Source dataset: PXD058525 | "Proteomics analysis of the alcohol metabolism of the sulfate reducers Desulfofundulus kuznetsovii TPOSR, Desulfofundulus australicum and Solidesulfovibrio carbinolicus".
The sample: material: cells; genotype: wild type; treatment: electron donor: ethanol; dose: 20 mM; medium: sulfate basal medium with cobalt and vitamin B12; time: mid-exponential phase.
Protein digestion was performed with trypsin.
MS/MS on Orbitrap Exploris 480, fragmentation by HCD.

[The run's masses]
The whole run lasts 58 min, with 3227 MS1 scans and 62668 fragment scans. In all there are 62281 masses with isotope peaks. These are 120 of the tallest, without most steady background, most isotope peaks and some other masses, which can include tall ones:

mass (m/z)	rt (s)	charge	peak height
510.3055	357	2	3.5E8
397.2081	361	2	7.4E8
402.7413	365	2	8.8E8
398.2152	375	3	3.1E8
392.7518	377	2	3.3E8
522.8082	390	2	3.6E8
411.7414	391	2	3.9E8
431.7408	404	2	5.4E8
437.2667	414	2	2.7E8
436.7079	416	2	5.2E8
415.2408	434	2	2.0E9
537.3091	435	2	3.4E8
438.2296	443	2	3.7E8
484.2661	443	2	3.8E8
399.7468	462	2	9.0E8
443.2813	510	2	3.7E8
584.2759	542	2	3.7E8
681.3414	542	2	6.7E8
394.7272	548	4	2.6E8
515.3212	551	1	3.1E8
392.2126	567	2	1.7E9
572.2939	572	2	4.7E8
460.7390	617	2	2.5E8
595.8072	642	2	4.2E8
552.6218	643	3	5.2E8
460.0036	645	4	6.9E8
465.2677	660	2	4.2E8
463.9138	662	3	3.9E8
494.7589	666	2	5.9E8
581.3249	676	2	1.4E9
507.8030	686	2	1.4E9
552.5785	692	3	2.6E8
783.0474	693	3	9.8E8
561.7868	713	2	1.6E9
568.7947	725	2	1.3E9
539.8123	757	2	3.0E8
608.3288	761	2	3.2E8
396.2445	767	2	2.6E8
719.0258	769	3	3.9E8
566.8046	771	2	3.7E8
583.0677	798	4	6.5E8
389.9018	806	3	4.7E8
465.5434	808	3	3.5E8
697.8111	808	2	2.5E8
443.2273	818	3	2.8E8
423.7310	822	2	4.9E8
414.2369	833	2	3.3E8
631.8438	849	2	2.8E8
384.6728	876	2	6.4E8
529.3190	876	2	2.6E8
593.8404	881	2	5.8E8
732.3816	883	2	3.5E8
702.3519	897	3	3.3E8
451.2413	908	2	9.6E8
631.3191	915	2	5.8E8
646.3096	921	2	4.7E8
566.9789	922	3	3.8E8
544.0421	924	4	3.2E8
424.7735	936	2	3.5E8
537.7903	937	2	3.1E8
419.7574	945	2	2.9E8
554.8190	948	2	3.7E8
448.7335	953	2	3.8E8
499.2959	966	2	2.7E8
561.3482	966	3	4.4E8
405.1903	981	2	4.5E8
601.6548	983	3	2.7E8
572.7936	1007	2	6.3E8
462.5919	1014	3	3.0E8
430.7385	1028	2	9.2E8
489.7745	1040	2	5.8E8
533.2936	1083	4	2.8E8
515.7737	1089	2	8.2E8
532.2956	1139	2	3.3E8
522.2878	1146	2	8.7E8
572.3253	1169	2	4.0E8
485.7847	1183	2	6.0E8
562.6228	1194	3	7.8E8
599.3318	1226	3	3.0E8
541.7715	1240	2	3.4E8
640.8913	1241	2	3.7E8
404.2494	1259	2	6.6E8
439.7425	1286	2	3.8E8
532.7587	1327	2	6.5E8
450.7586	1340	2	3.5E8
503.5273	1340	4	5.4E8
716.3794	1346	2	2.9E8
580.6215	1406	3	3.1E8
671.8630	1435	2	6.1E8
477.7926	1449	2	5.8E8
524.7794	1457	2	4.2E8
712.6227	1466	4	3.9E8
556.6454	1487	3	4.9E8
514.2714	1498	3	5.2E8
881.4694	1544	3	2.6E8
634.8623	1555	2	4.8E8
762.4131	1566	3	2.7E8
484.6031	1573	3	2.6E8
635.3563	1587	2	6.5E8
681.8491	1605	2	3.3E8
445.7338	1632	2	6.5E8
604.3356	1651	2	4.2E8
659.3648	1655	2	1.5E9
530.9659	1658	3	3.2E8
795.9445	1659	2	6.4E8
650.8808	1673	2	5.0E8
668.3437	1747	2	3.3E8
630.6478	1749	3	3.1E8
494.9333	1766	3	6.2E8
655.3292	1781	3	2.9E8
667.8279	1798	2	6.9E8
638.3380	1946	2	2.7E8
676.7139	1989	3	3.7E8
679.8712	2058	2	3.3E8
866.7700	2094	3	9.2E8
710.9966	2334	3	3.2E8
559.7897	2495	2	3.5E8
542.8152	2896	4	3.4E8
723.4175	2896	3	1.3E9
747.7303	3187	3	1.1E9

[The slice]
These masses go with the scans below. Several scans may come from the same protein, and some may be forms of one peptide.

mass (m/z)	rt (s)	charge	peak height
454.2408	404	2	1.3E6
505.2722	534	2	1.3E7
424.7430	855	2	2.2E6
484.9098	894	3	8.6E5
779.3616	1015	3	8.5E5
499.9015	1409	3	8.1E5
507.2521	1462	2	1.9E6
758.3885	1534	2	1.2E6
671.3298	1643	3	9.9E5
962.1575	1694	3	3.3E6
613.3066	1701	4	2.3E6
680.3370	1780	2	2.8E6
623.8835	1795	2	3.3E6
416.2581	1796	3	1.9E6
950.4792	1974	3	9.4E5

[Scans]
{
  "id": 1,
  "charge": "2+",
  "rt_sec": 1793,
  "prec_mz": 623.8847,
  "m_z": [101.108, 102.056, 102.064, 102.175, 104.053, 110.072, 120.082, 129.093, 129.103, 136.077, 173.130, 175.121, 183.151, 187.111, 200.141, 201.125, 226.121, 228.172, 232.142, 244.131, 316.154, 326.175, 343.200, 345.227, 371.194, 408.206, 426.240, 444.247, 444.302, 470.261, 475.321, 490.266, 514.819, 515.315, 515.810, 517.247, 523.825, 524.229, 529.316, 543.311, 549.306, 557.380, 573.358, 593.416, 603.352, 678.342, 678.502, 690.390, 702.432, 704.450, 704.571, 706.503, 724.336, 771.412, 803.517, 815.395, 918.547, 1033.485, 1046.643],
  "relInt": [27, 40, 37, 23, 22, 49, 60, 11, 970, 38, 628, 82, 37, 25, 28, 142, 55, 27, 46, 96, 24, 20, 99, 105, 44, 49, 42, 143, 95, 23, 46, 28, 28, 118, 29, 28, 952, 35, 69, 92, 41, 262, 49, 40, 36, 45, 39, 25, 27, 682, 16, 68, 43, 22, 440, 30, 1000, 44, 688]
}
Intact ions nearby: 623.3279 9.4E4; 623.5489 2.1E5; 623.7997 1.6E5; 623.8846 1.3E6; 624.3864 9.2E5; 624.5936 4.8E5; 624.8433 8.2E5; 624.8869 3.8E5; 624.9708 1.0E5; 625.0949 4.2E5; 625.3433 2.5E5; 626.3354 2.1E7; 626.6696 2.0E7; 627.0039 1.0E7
Peak identities:
175.121  y1 +R
232.142  y2 +G
345.227  y3 +L
557.380  y5 +LV
704.450  y6 +F
803.517  y7 +V
918.547  y8 +D
1046.643  y9 +K
523.825  y9++
573.358  y10++ +V
201.125  b2 +TV
444.247  b4 +KD
543.311  b5 +V
690.390  b6 +F
514.819  y9-H2O++
515.315  y9-NH3++
426.240  b4-H2O
173.130  a2
228.172  internal VK
244.131  internal KD
343.200  internal VKD
490.266  internal KDVF
101.108  Imm-K
120.082  Imm-F
Proposed sequence: TVKDVFLVLGR
P(correct): 99%
Protein: Chemotaxis protein (C3Y92_11830, A0A4P6HL56, Solidesulfovibrio carbinolicus)

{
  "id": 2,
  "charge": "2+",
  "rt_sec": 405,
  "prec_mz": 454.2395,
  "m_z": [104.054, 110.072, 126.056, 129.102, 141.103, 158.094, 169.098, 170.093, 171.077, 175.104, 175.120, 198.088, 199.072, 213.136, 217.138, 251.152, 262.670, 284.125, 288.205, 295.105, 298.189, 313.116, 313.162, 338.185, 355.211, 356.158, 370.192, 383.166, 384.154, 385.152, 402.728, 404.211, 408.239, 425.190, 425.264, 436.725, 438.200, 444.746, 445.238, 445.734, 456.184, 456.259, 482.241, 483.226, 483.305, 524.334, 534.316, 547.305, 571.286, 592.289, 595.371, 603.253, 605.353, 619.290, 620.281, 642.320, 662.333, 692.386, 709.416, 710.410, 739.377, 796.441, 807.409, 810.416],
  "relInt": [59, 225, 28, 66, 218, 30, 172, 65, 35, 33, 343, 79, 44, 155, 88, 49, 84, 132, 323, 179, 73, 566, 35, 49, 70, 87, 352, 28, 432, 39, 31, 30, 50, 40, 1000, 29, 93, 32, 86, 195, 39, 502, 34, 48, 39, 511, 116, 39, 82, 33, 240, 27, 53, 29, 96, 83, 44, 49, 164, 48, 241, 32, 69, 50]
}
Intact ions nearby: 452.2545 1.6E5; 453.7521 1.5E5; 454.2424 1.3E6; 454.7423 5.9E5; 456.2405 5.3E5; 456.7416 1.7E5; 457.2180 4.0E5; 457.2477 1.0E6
Peak identities:
175.120  y1 +R
288.205  y2 +L
425.264  y3 +H
524.334  y4 +V
262.670  y4++
595.371  y5 +A
298.189  y5++
709.416  y6 +N
355.211  y6++
796.441  y7 +S
199.072  b2 +[Gln->pyro-Glu]-QS
313.116  b3 +N
384.154  b4 +A
483.226  b5 +V
620.281  b6 +H
158.094  y1-NH3
408.239  y3-NH3
692.386  y6-NH3
295.105  b3-H2O
603.253  b6-NH3
171.077  a2
356.158  a4
592.289  a6
445.238  prec-H2O++
445.734  prec-NH3++
251.152  internal HL
110.072  Imm-H
Proposed sequence: [Gln->pyro-Glu]-QSNAVHLR
P(correct): 90%
Protein: Chemotaxis protein (C3Y92_11830, A0A4P6HL56, Solidesulfovibrio carbinolicus)

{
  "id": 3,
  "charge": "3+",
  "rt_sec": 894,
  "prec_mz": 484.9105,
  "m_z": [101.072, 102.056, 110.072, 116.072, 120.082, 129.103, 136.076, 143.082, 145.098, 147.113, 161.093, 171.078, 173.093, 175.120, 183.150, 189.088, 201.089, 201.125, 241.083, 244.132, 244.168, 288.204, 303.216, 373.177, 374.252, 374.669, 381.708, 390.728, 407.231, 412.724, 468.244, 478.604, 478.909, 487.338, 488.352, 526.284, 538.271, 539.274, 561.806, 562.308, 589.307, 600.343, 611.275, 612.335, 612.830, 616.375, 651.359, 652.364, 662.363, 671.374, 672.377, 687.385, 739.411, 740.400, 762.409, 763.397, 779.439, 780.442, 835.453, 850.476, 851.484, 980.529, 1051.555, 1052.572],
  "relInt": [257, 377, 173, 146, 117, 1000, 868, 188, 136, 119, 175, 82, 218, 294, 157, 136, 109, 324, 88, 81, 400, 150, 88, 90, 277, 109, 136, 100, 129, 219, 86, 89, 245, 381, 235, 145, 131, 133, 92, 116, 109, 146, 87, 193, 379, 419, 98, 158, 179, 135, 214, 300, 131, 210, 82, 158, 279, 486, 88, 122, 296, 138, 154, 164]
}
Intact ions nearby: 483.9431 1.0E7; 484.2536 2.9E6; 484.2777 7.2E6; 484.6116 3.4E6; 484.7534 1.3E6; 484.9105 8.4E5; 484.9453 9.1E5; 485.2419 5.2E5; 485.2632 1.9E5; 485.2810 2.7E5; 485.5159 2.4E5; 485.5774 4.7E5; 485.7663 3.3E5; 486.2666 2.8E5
Peak identities:
175.120  y1 +R
288.204  y2 +L
687.385  y6
412.724  y7++ +H
468.244  y8-H2O++
589.307  y10-H2O++
241.083  b2-NH3
611.275  b5-H2O
374.669  b6-H2O++
101.072  a1
478.909  prec-H2O+++
102.056  Imm-E
110.072  Imm-H
Proposed sequence: QEELEHAQAELR
P(correct): 90%
Protein: Chemotaxis protein (C3Y92_11830, A0A4P6HL56, Solidesulfovibrio carbinolicus)
Another precursor seems to contribute: KVTAAEAYELAKR/3 at m/z 483.94, with y2 303.216, y3 374.252, y4 487.338, y5 616.375, b7 671.374, y6 779.439, y7 850.476

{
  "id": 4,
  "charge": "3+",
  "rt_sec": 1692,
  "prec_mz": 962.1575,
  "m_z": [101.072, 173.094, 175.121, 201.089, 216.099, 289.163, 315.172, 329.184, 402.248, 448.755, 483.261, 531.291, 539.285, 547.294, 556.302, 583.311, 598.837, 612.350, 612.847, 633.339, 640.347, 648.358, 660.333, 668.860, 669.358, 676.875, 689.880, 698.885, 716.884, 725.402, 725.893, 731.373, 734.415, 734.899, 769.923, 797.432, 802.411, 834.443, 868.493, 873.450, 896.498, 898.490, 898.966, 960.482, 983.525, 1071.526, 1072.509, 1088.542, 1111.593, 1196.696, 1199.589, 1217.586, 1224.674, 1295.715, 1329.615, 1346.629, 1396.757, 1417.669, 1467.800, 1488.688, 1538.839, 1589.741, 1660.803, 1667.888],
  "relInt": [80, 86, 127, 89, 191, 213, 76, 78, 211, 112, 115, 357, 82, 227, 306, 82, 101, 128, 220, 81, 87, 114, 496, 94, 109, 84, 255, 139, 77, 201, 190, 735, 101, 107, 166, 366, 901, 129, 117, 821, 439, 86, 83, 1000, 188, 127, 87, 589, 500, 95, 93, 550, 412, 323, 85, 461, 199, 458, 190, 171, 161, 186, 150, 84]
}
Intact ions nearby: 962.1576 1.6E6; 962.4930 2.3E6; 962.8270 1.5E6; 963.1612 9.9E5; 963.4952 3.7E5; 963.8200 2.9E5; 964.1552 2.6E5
Peak identities:
175.121  y1 +R
289.163  y2 +N
402.248  y3 +I
531.291  y4 +E
660.333  y5 +E
731.373  y6 +A
802.411  y7 +A
873.450  y8 +A
960.482  y9 +S
1088.542  y10 +Q
1217.586  y11 +Q[Deamidated]
1346.629  y12 +E
1417.669  y13 +A
1488.688  y14 +A
1589.741  y15 +T
1660.803  y16 +A
612.350  b5
797.432  b7 +GQ
896.498  b8 +V
448.755  b8++
983.525  b9 +S
1111.593  b10 +Q
556.302  b10++
1224.674  b11 +I
612.847  b11++
1295.715  b12 +A
648.358  b12++
1396.757  b13 +T
698.885  b13++
1467.800  b14 +A
734.415  b14++
1538.839  b15 +A
769.923  b15++
1667.888  b16 +E
834.443  b16++
898.966  b17++ +Q[Deamidated]
1071.526  y10-NH3
1199.589  y11-H2O
1329.615  y12-NH3
483.261  b9-H2O++
547.294  b10-H2O++
689.880  b13-H2O++
725.402  b14-H2O++
725.893  b14-NH3++
173.094  internal AT
201.089  internal AE
216.099  internal SQ
329.184  internal SQI
101.072  Imm-Q
Proposed sequence: IREVNGQVSQIATAAEQ[Deamidated]QSAAAEEINR
P(correct): 99%
Protein: Chemotaxis protein (C3Y92_11830, A0A4P6HL56, Solidesulfovibrio carbinolicus)

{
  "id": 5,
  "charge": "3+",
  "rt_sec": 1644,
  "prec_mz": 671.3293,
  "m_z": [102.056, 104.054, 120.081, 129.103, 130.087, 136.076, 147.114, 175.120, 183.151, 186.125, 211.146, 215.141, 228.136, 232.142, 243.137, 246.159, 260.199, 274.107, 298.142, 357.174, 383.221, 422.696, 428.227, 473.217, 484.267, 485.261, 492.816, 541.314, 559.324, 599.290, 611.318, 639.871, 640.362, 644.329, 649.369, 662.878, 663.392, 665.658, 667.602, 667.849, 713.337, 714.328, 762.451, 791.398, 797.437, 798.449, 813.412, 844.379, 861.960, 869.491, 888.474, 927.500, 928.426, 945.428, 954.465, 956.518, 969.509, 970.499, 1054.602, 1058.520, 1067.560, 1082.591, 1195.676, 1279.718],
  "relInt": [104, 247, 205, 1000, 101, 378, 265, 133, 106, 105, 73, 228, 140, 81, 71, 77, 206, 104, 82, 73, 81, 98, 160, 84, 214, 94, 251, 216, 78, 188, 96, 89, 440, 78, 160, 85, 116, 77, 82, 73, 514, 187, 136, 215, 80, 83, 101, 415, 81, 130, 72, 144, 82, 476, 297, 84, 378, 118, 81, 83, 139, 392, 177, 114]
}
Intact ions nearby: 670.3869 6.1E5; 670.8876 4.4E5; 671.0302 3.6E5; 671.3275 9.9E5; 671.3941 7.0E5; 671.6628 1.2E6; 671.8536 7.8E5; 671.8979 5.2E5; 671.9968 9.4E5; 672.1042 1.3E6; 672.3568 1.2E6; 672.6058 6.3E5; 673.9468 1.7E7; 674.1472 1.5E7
Peak identities:
175.120  y1 +R
246.159  y2 +A
383.221  y3 +H
484.267  y4 +T
599.290  y5 +D
713.337  y6 +N
357.174  y6++
844.379  y7 +M
422.696  y7++
945.428  y8 +T
473.217  y8++
1058.520  y9 +L
813.412  y13++
274.107  b3 +GDT
644.329  b6 +LKE
791.398  b7 +F
954.465  b8 +Y
1067.560  b9 +L
665.658  prec-NH3+++
102.056  Imm-E
104.054  Imm-M
120.081  Imm-F
136.076  Imm-Y
Proposed sequence: GDTLKEFYLTMNDTHAR
P(correct): 99%
Protein: Chemotaxis protein (C3Y92_11830, A0A4P6HL56, Solidesulfovibrio carbinolicus)

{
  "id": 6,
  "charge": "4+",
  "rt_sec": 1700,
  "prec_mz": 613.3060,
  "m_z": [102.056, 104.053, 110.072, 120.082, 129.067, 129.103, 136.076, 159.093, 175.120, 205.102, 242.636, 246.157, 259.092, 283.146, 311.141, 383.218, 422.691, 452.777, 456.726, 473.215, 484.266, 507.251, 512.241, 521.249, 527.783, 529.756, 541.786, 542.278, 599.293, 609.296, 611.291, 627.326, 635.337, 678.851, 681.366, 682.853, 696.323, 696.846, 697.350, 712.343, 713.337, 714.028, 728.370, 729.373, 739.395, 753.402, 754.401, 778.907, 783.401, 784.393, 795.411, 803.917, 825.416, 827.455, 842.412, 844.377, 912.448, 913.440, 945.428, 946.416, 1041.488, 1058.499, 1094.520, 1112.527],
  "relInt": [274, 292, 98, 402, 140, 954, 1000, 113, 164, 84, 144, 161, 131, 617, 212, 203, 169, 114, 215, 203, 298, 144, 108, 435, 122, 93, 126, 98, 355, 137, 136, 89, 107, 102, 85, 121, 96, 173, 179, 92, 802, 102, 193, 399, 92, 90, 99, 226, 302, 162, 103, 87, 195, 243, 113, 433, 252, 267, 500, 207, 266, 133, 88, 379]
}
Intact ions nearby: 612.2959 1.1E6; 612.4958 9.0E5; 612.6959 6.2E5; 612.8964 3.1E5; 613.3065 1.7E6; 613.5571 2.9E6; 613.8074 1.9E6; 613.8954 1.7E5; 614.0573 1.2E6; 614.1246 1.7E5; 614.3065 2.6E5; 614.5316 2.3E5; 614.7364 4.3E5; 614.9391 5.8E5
Against scan 5, the neutral mass is about 438.23 Da heavier. Recurring here: that scan's y4, y5, y6, y7, y7++, y8, y8++ and y9. Shifted by that mass: scan 5's b3 to 712.343 (b6 here).
Peak identities:
175.120  y1 +R
246.157  y2 +A
383.218  y3 +H
484.266  y4 +T
242.636  y4++
599.293  y5 +D
713.337  y6 +N
844.377  y7 +M
422.691  y7++
945.428  y8 +T
473.215  y8++
1058.499  y9 +L
529.756  y9++
714.028  y18+++
311.141  b2 +YF
611.291  b5 +KGD
712.343  b6 +T
825.416  b7 +L
541.786  b9++ +KE
696.846  b11++ +FY
753.402  b12++ +L
803.917  b13++ +T
1041.488  y9-NH3
521.249  y9-NH3++
795.411  b13-NH3++
1094.520  b18-NH3++
283.146  a2
102.056  Imm-E
104.053  Imm-M
110.072  Imm-H
120.082  Imm-F
136.076  Imm-Y
697.350  b11++ iso1
Proposed sequence: YFKGDTLKEFYLTMNDTHAR
P(correct): 99%
Protein: Chemotaxis protein (C3Y92_11830, A0A4P6HL56, Solidesulfovibrio carbinolicus)

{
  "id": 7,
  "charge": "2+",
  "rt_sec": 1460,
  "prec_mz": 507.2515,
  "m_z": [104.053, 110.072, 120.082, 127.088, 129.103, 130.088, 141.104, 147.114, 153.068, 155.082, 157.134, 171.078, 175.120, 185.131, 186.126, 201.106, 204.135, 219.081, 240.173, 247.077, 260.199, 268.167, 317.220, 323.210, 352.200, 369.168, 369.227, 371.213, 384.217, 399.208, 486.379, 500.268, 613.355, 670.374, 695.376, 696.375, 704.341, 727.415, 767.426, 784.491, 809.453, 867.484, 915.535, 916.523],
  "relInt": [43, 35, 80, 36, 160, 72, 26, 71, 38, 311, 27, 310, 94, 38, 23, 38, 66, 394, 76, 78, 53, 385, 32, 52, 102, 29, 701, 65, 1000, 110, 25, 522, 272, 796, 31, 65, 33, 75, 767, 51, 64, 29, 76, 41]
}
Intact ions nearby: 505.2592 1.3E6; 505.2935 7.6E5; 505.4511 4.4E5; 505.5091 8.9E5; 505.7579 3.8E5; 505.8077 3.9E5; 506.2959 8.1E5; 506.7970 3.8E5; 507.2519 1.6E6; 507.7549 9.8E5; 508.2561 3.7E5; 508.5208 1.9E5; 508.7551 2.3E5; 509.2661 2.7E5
Peak identities:
175.120  y1 +R
369.227  y3 +PP
500.268  y4 +M
613.355  y5 +L
670.374  y6 +G
767.426  y7 +P
384.217  y7++
247.077  b2 +DM
352.200  y3-NH3
219.081  a2
127.088  internal PG-CO
155.082  internal PG
268.167  internal PGL
399.208  internal MPGL
104.053  Imm-M
Proposed sequence: DMPGLMPPR
P(correct): 99%
Protein: Chemotaxis protein (C3Y92_11830, A0A4P6HL56, Solidesulfovibrio carbinolicus)

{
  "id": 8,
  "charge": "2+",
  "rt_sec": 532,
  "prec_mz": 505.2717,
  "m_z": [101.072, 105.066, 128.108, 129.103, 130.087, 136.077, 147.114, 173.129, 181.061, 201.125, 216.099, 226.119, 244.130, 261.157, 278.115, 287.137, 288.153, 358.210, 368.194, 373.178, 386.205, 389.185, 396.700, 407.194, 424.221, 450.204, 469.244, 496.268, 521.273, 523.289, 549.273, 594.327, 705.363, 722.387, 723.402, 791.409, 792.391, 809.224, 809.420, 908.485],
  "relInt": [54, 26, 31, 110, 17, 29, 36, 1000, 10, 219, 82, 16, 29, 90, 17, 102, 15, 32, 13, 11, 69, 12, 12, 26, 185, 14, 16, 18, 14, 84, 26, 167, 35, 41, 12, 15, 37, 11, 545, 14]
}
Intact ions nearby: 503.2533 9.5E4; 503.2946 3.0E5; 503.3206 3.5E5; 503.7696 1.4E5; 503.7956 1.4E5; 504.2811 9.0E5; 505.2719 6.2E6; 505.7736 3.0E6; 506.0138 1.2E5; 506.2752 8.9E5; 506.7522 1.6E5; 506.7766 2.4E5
Peak identities:
147.114  y1 +K
261.157  y2 +N
424.221  y3 +Y
523.289  y4 +V
594.327  y5 +A
722.387  y6 +Q
809.420  y7 +S
908.485  y8 +V
201.125  b2 +TV
288.153  b3 +S
129.103  y1-H2O
130.087  y1-NH3
244.130  y2-NH3
407.194  y3-NH3
705.363  y6-NH3
791.409  y7-H2O
792.391  y7-NH3
396.700  y7-NH3++
469.244  b5-H2O
173.129  a2
496.268  prec-H2O++
216.099  internal SQ
278.115  internal YN
287.137  internal SQA
386.205  internal VSQA
101.072  Imm-Q
136.077  Imm-Y
Proposed sequence: TVSQAVYNK
P(correct): 99%
Protein: Chemotaxis protein (C3Y92_11830, A0A4P6HL56, Solidesulfovibrio carbinolicus)

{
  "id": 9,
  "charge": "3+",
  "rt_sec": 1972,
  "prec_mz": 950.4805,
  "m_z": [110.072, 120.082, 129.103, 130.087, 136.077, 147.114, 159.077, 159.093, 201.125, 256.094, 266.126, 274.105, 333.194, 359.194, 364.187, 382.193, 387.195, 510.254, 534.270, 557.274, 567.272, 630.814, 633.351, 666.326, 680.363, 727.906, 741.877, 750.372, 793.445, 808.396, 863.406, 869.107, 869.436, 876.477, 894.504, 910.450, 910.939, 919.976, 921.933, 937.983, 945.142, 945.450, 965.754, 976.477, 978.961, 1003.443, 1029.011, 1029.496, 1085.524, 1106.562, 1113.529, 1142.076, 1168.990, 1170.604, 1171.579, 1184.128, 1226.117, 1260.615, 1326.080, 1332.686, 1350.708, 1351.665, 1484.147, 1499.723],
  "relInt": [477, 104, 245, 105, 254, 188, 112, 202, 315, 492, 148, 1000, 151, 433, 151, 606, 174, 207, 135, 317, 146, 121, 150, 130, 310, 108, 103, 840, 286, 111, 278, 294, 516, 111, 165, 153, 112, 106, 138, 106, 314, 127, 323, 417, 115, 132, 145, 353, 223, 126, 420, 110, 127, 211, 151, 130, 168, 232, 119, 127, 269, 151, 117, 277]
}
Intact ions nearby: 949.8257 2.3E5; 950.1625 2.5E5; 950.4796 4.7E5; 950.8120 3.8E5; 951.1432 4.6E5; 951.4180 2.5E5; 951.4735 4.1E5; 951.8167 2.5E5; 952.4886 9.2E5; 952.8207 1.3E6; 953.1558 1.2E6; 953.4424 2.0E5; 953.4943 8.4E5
Peak identities:
147.114  y1 +K
333.194  y2 +W
534.270  y4 +NS
633.351  y5 +V
863.406  y7 +DD
976.477  y8 +I
1113.529  y9 +H
557.274  y9++
1260.615  y10 +F
630.814  y10++
666.326  y11++ +A
1499.723  y13 +PA
750.372  y13++
921.933  y16++ +NND
1029.011  y18++ +TI
1085.524  y19++ +L
1142.076  y20++ +L
1170.604  y21++ +G
869.107  y23+++ +HQ
382.193  b3 +MLH
510.254  b4 +Q
567.272  b5 +G
680.363  b6 +L
793.445  b7 +L
894.504  b8 +T
1350.708  b12
129.103  y1-H2O
130.087  y1-NH3
1226.117  y22-NH3++
364.187  b3-H2O
876.477  b8-H2O
1332.686  b12-H2O
266.126  internal HQ
110.072  Imm-H
120.082  Imm-F
159.093  Imm-W
869.436  y23+++ iso1
Proposed sequence: MLHQGLLTINNDPAAFHIDDVNSWK
P(correct): 99%
Protein: Chemotaxis protein (C3Y92_11830, A0A4P6HL56, Solidesulfovibrio carbinolicus)

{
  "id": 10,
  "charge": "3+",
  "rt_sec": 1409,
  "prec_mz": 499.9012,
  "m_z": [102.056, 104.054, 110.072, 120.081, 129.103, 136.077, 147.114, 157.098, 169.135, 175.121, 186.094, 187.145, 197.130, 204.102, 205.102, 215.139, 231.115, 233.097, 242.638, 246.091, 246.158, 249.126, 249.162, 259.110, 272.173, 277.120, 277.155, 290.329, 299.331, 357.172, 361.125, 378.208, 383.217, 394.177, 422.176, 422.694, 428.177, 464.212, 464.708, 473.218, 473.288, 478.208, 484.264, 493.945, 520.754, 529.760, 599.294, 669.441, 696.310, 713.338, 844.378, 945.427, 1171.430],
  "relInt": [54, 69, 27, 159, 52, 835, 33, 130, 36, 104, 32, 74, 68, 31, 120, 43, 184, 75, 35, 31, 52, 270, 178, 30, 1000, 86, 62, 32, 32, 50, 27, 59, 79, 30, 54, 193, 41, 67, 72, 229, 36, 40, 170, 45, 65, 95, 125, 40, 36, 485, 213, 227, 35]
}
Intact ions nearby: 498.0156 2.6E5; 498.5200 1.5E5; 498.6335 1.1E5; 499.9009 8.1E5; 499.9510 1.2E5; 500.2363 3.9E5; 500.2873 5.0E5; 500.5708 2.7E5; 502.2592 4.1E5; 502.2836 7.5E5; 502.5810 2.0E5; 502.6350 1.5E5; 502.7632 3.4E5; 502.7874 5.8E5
Relative to scan 5, this peptide measures about 514.28 Da lighter. The peaks in common include that scan's y4, y5, y6, y6++, y7, y7++, y8 and y8++. Shifted by that mass: that scan's b7 to 277.120 (b2 here).
Peak identities:
175.121  y1 +R
246.158  y2 +A
383.217  y3 +H
484.264  y4 +T
242.638  y4++
599.294  y5 +D
713.338  y6 +N
357.172  y6++
844.378  y7 +M
422.694  y7++
945.427  y8 +T
473.218  y8++
529.760  y9++ +L
277.120  b2 +EF
696.310  y6-NH3
464.212  y8-H2O++
464.708  y8-NH3++
520.754  y9-H2O++
259.110  b2-H2O
422.176  b3-H2O
102.056  a1
249.126  a2
187.145  internal LT-CO
197.130  internal LT-H2O
205.102  internal TM-CO
215.139  internal LT
233.097  internal TM
246.091  internal MN
249.162  internal YL-CO
277.155  internal YL
378.208  internal YLT
104.054  Imm-M
110.072  Imm-H
120.081  Imm-F
136.077  Imm-Y
Proposed sequence: EFYLTMNDTHAR
P(correct): 99%
Protein: Chemotaxis protein (C3Y92_11830, A0A4P6HL56, Solidesulfovibrio carbinolicus)

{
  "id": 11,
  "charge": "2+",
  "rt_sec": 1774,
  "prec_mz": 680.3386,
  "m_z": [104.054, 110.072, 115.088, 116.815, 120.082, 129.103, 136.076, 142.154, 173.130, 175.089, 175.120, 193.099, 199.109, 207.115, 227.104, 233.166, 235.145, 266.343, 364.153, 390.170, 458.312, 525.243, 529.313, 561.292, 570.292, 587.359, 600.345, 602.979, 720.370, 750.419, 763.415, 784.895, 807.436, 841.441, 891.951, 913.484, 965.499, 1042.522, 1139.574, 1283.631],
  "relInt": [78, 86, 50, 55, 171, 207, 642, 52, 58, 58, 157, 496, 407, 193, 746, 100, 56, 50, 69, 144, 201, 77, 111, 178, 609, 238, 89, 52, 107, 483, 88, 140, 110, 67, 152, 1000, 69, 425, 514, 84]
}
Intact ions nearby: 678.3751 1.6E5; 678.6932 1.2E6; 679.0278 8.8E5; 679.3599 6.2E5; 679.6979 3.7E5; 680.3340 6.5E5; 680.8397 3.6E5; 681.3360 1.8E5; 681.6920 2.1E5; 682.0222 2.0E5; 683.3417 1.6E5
Peak identities:
175.120  y1 +R
458.312  y4 +GIL
587.359  y5 +E
750.419  y6 +Y
913.484  y7 +Y
1042.522  y8 +E
1139.574  y9 +P
570.292  y9++
561.292  y9-H2O++
193.099  a2
199.109  internal PE-CO
227.104  internal PE
390.170  internal YPE
136.076  Imm-Y
Proposed sequence: GYPEYYEGILR
P(correct): 99%
Protein: Chemotaxis protein (C3Y92_11830, A0A4P6HL56, Solidesulfovibrio carbinolicus)

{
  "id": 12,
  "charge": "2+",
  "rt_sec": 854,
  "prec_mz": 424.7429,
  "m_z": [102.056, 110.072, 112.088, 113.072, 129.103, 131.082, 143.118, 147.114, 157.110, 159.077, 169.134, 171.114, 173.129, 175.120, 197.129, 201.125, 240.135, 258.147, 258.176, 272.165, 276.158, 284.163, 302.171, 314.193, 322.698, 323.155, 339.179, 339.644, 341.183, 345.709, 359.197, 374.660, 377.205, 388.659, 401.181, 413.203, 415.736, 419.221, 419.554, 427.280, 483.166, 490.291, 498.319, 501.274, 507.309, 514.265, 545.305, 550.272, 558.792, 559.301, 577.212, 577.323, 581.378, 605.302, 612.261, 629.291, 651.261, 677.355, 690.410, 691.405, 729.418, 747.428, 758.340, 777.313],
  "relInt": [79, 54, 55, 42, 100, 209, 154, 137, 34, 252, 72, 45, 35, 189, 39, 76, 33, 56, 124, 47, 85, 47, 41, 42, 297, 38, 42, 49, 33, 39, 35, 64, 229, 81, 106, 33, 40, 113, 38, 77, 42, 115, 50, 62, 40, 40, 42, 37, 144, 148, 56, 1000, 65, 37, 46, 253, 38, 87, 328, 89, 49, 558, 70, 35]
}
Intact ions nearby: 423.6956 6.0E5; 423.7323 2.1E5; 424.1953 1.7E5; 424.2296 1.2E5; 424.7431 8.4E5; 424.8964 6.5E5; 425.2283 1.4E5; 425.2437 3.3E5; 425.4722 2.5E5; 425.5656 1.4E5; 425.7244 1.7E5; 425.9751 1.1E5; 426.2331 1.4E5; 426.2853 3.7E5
Peak identities:
147.114  y1 +K
276.158  y2 +E
377.205  y3 +T
490.291  y4 +L
577.323  y5 +S
690.410  y6 +I
345.709  y6++
747.428  y7 +G
159.077  b2 +TG
272.165  b3 +I
359.197  b4 +S
129.103  y1-H2O
258.147  y2-H2O
729.418  y7-H2O
341.183  b4-H2O
131.082  a2
415.736  prec-H2O++
143.118  internal GI-CO
171.114  internal GI
173.129  internal IS-CO
201.125  internal IS
284.163  internal SLT-H2O
302.171  internal SLT
102.056  Imm-E
Proposed sequence: TGISLTEK
P(correct): 99%
Protein: Chemotaxis protein (C3Y92_11830, A0A4P6HL56, Solidesulfovibrio carbinolicus)
Another precursor seems to contribute: RDELDEALRR/3 at m/z 424.90, with y1 175.120, b3 401.181, b4 514.265, b5 629.291, b6 758.340

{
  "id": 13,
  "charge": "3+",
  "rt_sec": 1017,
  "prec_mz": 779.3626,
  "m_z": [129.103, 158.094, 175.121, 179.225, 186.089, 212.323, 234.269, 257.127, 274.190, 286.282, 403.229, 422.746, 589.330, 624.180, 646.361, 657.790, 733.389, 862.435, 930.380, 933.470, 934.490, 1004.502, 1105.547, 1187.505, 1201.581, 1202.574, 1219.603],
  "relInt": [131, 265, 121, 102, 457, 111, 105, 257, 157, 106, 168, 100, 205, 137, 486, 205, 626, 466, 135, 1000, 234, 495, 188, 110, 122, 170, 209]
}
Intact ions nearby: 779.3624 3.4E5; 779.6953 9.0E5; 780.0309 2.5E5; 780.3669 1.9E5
Peak identities:
175.121  y1 +R
274.190  y2 +V
403.229  y3 +E
589.330  y5 +SV
646.361  y6 +G
733.389  y7 +S
862.435  y8 +E
933.470  y9 +A
1004.502  y10 +A
1105.547  y11 +T
1219.603  y12 +N
186.089  b2 +NA
257.127  b3 +A
1201.581  y12-H2O
1202.574  y12-NH3
158.094  a2
Proposed sequence: NAAQTSDAAESANTAAESGSVEVR
P(correct): 99%
Protein: Chemotaxis protein (C3Y92_11830, A0A4P6HL56, Solidesulfovibrio carbinolicus)

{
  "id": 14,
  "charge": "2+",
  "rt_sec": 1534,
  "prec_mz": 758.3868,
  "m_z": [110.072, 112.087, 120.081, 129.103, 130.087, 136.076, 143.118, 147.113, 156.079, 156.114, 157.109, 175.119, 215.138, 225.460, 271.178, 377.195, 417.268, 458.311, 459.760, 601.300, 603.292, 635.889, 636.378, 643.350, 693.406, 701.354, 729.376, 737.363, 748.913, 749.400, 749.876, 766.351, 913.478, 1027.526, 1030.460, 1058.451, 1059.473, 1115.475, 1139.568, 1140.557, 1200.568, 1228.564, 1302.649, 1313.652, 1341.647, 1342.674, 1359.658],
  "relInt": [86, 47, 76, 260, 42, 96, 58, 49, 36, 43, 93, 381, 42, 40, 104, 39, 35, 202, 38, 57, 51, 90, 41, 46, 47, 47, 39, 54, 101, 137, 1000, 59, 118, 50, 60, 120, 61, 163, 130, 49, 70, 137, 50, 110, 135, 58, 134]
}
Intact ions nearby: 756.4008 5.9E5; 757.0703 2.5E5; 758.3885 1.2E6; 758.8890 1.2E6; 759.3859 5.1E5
Relative to scan 11, the neutral mass is about 156.10 Da heavier. Shared peaks include that scan's y1, y4, y7 and y9.
Peak identities:
175.119  y1 +R
458.311  y4 +GIL
913.478  y7 +YYE
1139.568  y9 +PE
1302.649  y10 +Y
1359.658  y11 +G
377.195  b3 +RGY
603.292  b5 +PE
766.351  b6 +Y
1058.451  b8 +YE
1115.475  b9 +G
1228.564  b10 +I
1341.647  b11 +L
157.109  y1-H2O
271.178  y2-NH3
1030.460  a8
1200.568  a10
1313.652  a11
749.876  prec-NH3++
112.087  Imm-R-NH3
136.076  Imm-Y
Proposed sequence: RGYPEYYEGILR
P(correct): 99%
Protein: Chemotaxis protein (C3Y92_11830, A0A4P6HL56, Solidesulfovibrio carbinolicus)

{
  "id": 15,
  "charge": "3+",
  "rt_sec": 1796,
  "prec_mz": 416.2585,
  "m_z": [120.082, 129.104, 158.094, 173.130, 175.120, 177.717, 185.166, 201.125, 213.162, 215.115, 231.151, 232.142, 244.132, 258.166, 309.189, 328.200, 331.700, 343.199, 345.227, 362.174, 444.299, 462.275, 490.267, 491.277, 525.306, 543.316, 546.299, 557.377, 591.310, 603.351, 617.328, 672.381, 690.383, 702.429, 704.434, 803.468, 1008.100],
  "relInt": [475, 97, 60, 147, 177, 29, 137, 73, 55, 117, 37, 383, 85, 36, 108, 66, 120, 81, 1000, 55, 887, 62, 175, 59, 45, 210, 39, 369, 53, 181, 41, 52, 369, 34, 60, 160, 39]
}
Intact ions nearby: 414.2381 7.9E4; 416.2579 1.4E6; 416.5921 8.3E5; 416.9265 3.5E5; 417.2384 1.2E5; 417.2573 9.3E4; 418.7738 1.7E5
Same neutral mass as scan 1, in a different charge state and at about the same time. The peaks in common include scan 1's b2, b5, b6, y1, y2, y3 and y5.
Peak identities:
175.120  y1 +R
232.142  y2 +G
345.227  y3 +L
444.299  y4 +V
557.377  y5 +L
201.125  b2 +TV
543.316  b5 +KDV
690.383  b6 +F
803.468  b7 +L
158.094  y1-NH3
215.115  y2-NH3
328.200  y3-NH3
525.306  b5-H2O
672.381  b6-H2O
173.130  a2
185.166  internal LV-CO
213.162  internal LV
244.132  internal KD
343.199  internal VKD
362.174  internal DVF
490.267  internal KDVF
120.082  Imm-F
Proposed sequence: TVKDVFLVLGR
P(correct): 99%
Protein: Chemotaxis protein (C3Y92_11830, A0A4P6HL56, Solidesulfovibrio carbinolicus)

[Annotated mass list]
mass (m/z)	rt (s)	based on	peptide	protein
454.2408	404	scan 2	[Gln->pyro-Glu]-QSNAVHLR	Chemotaxis protein (A0A4P6HL56)
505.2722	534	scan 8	TVSQAVYNK	Chemotaxis protein (A0A4P6HL56)
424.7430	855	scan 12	TGISLTEK	Chemotaxis protein (A0A4P6HL56)
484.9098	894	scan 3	QEELEHAQAELR	Chemotaxis protein (A0A4P6HL56)
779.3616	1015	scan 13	NAAQTSDAAESANTAAESGSVEVR	Chemotaxis protein (A0A4P6HL56)
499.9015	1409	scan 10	EFYLTMNDTHAR	Chemotaxis protein (A0A4P6HL56)
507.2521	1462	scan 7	DMPGLMPPR	Chemotaxis protein (A0A4P6HL56)
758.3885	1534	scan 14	RGYPEYYEGILR	Chemotaxis protein (A0A4P6HL56)
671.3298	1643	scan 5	GDTLKEFYLTMNDTHAR	Chemotaxis protein (A0A4P6HL56)
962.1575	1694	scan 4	IREVNGQVSQIATAAEQ[Deamidated]QSAAAEEINR	Chemotaxis protein (A0A4P6HL56)
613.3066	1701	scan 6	YFKGDTLKEFYLTMNDTHAR	Chemotaxis protein (A0A4P6HL56)
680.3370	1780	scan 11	GYPEYYEGILR	Chemotaxis protein (A0A4P6HL56)
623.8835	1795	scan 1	TVKDVFLVLGR	Chemotaxis protein (A0A4P6HL56)
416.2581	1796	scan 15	TVKDVFLVLGR	Chemotaxis protein (A0A4P6HL56)
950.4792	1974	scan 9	MLHQGLLTINNDPAAFHIDDVNSWK	Chemotaxis protein (A0A4P6HL56)

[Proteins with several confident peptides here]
- Scans 1, 2, 3, 4, 5, 6, 7, 8, 9, 10, 11, 12, 13, 14 and 15: 14 peptides of Chemotaxis protein (C3Y92_11830, A0A4P6HL56, Solidesulfovibrio carbinolicus). These scans cover residues 61-85, 150-166, 221-232, 290-313, 445-471, 515-522, 586-596, 609-628, 632-640 and 658-669 of its 709 residues.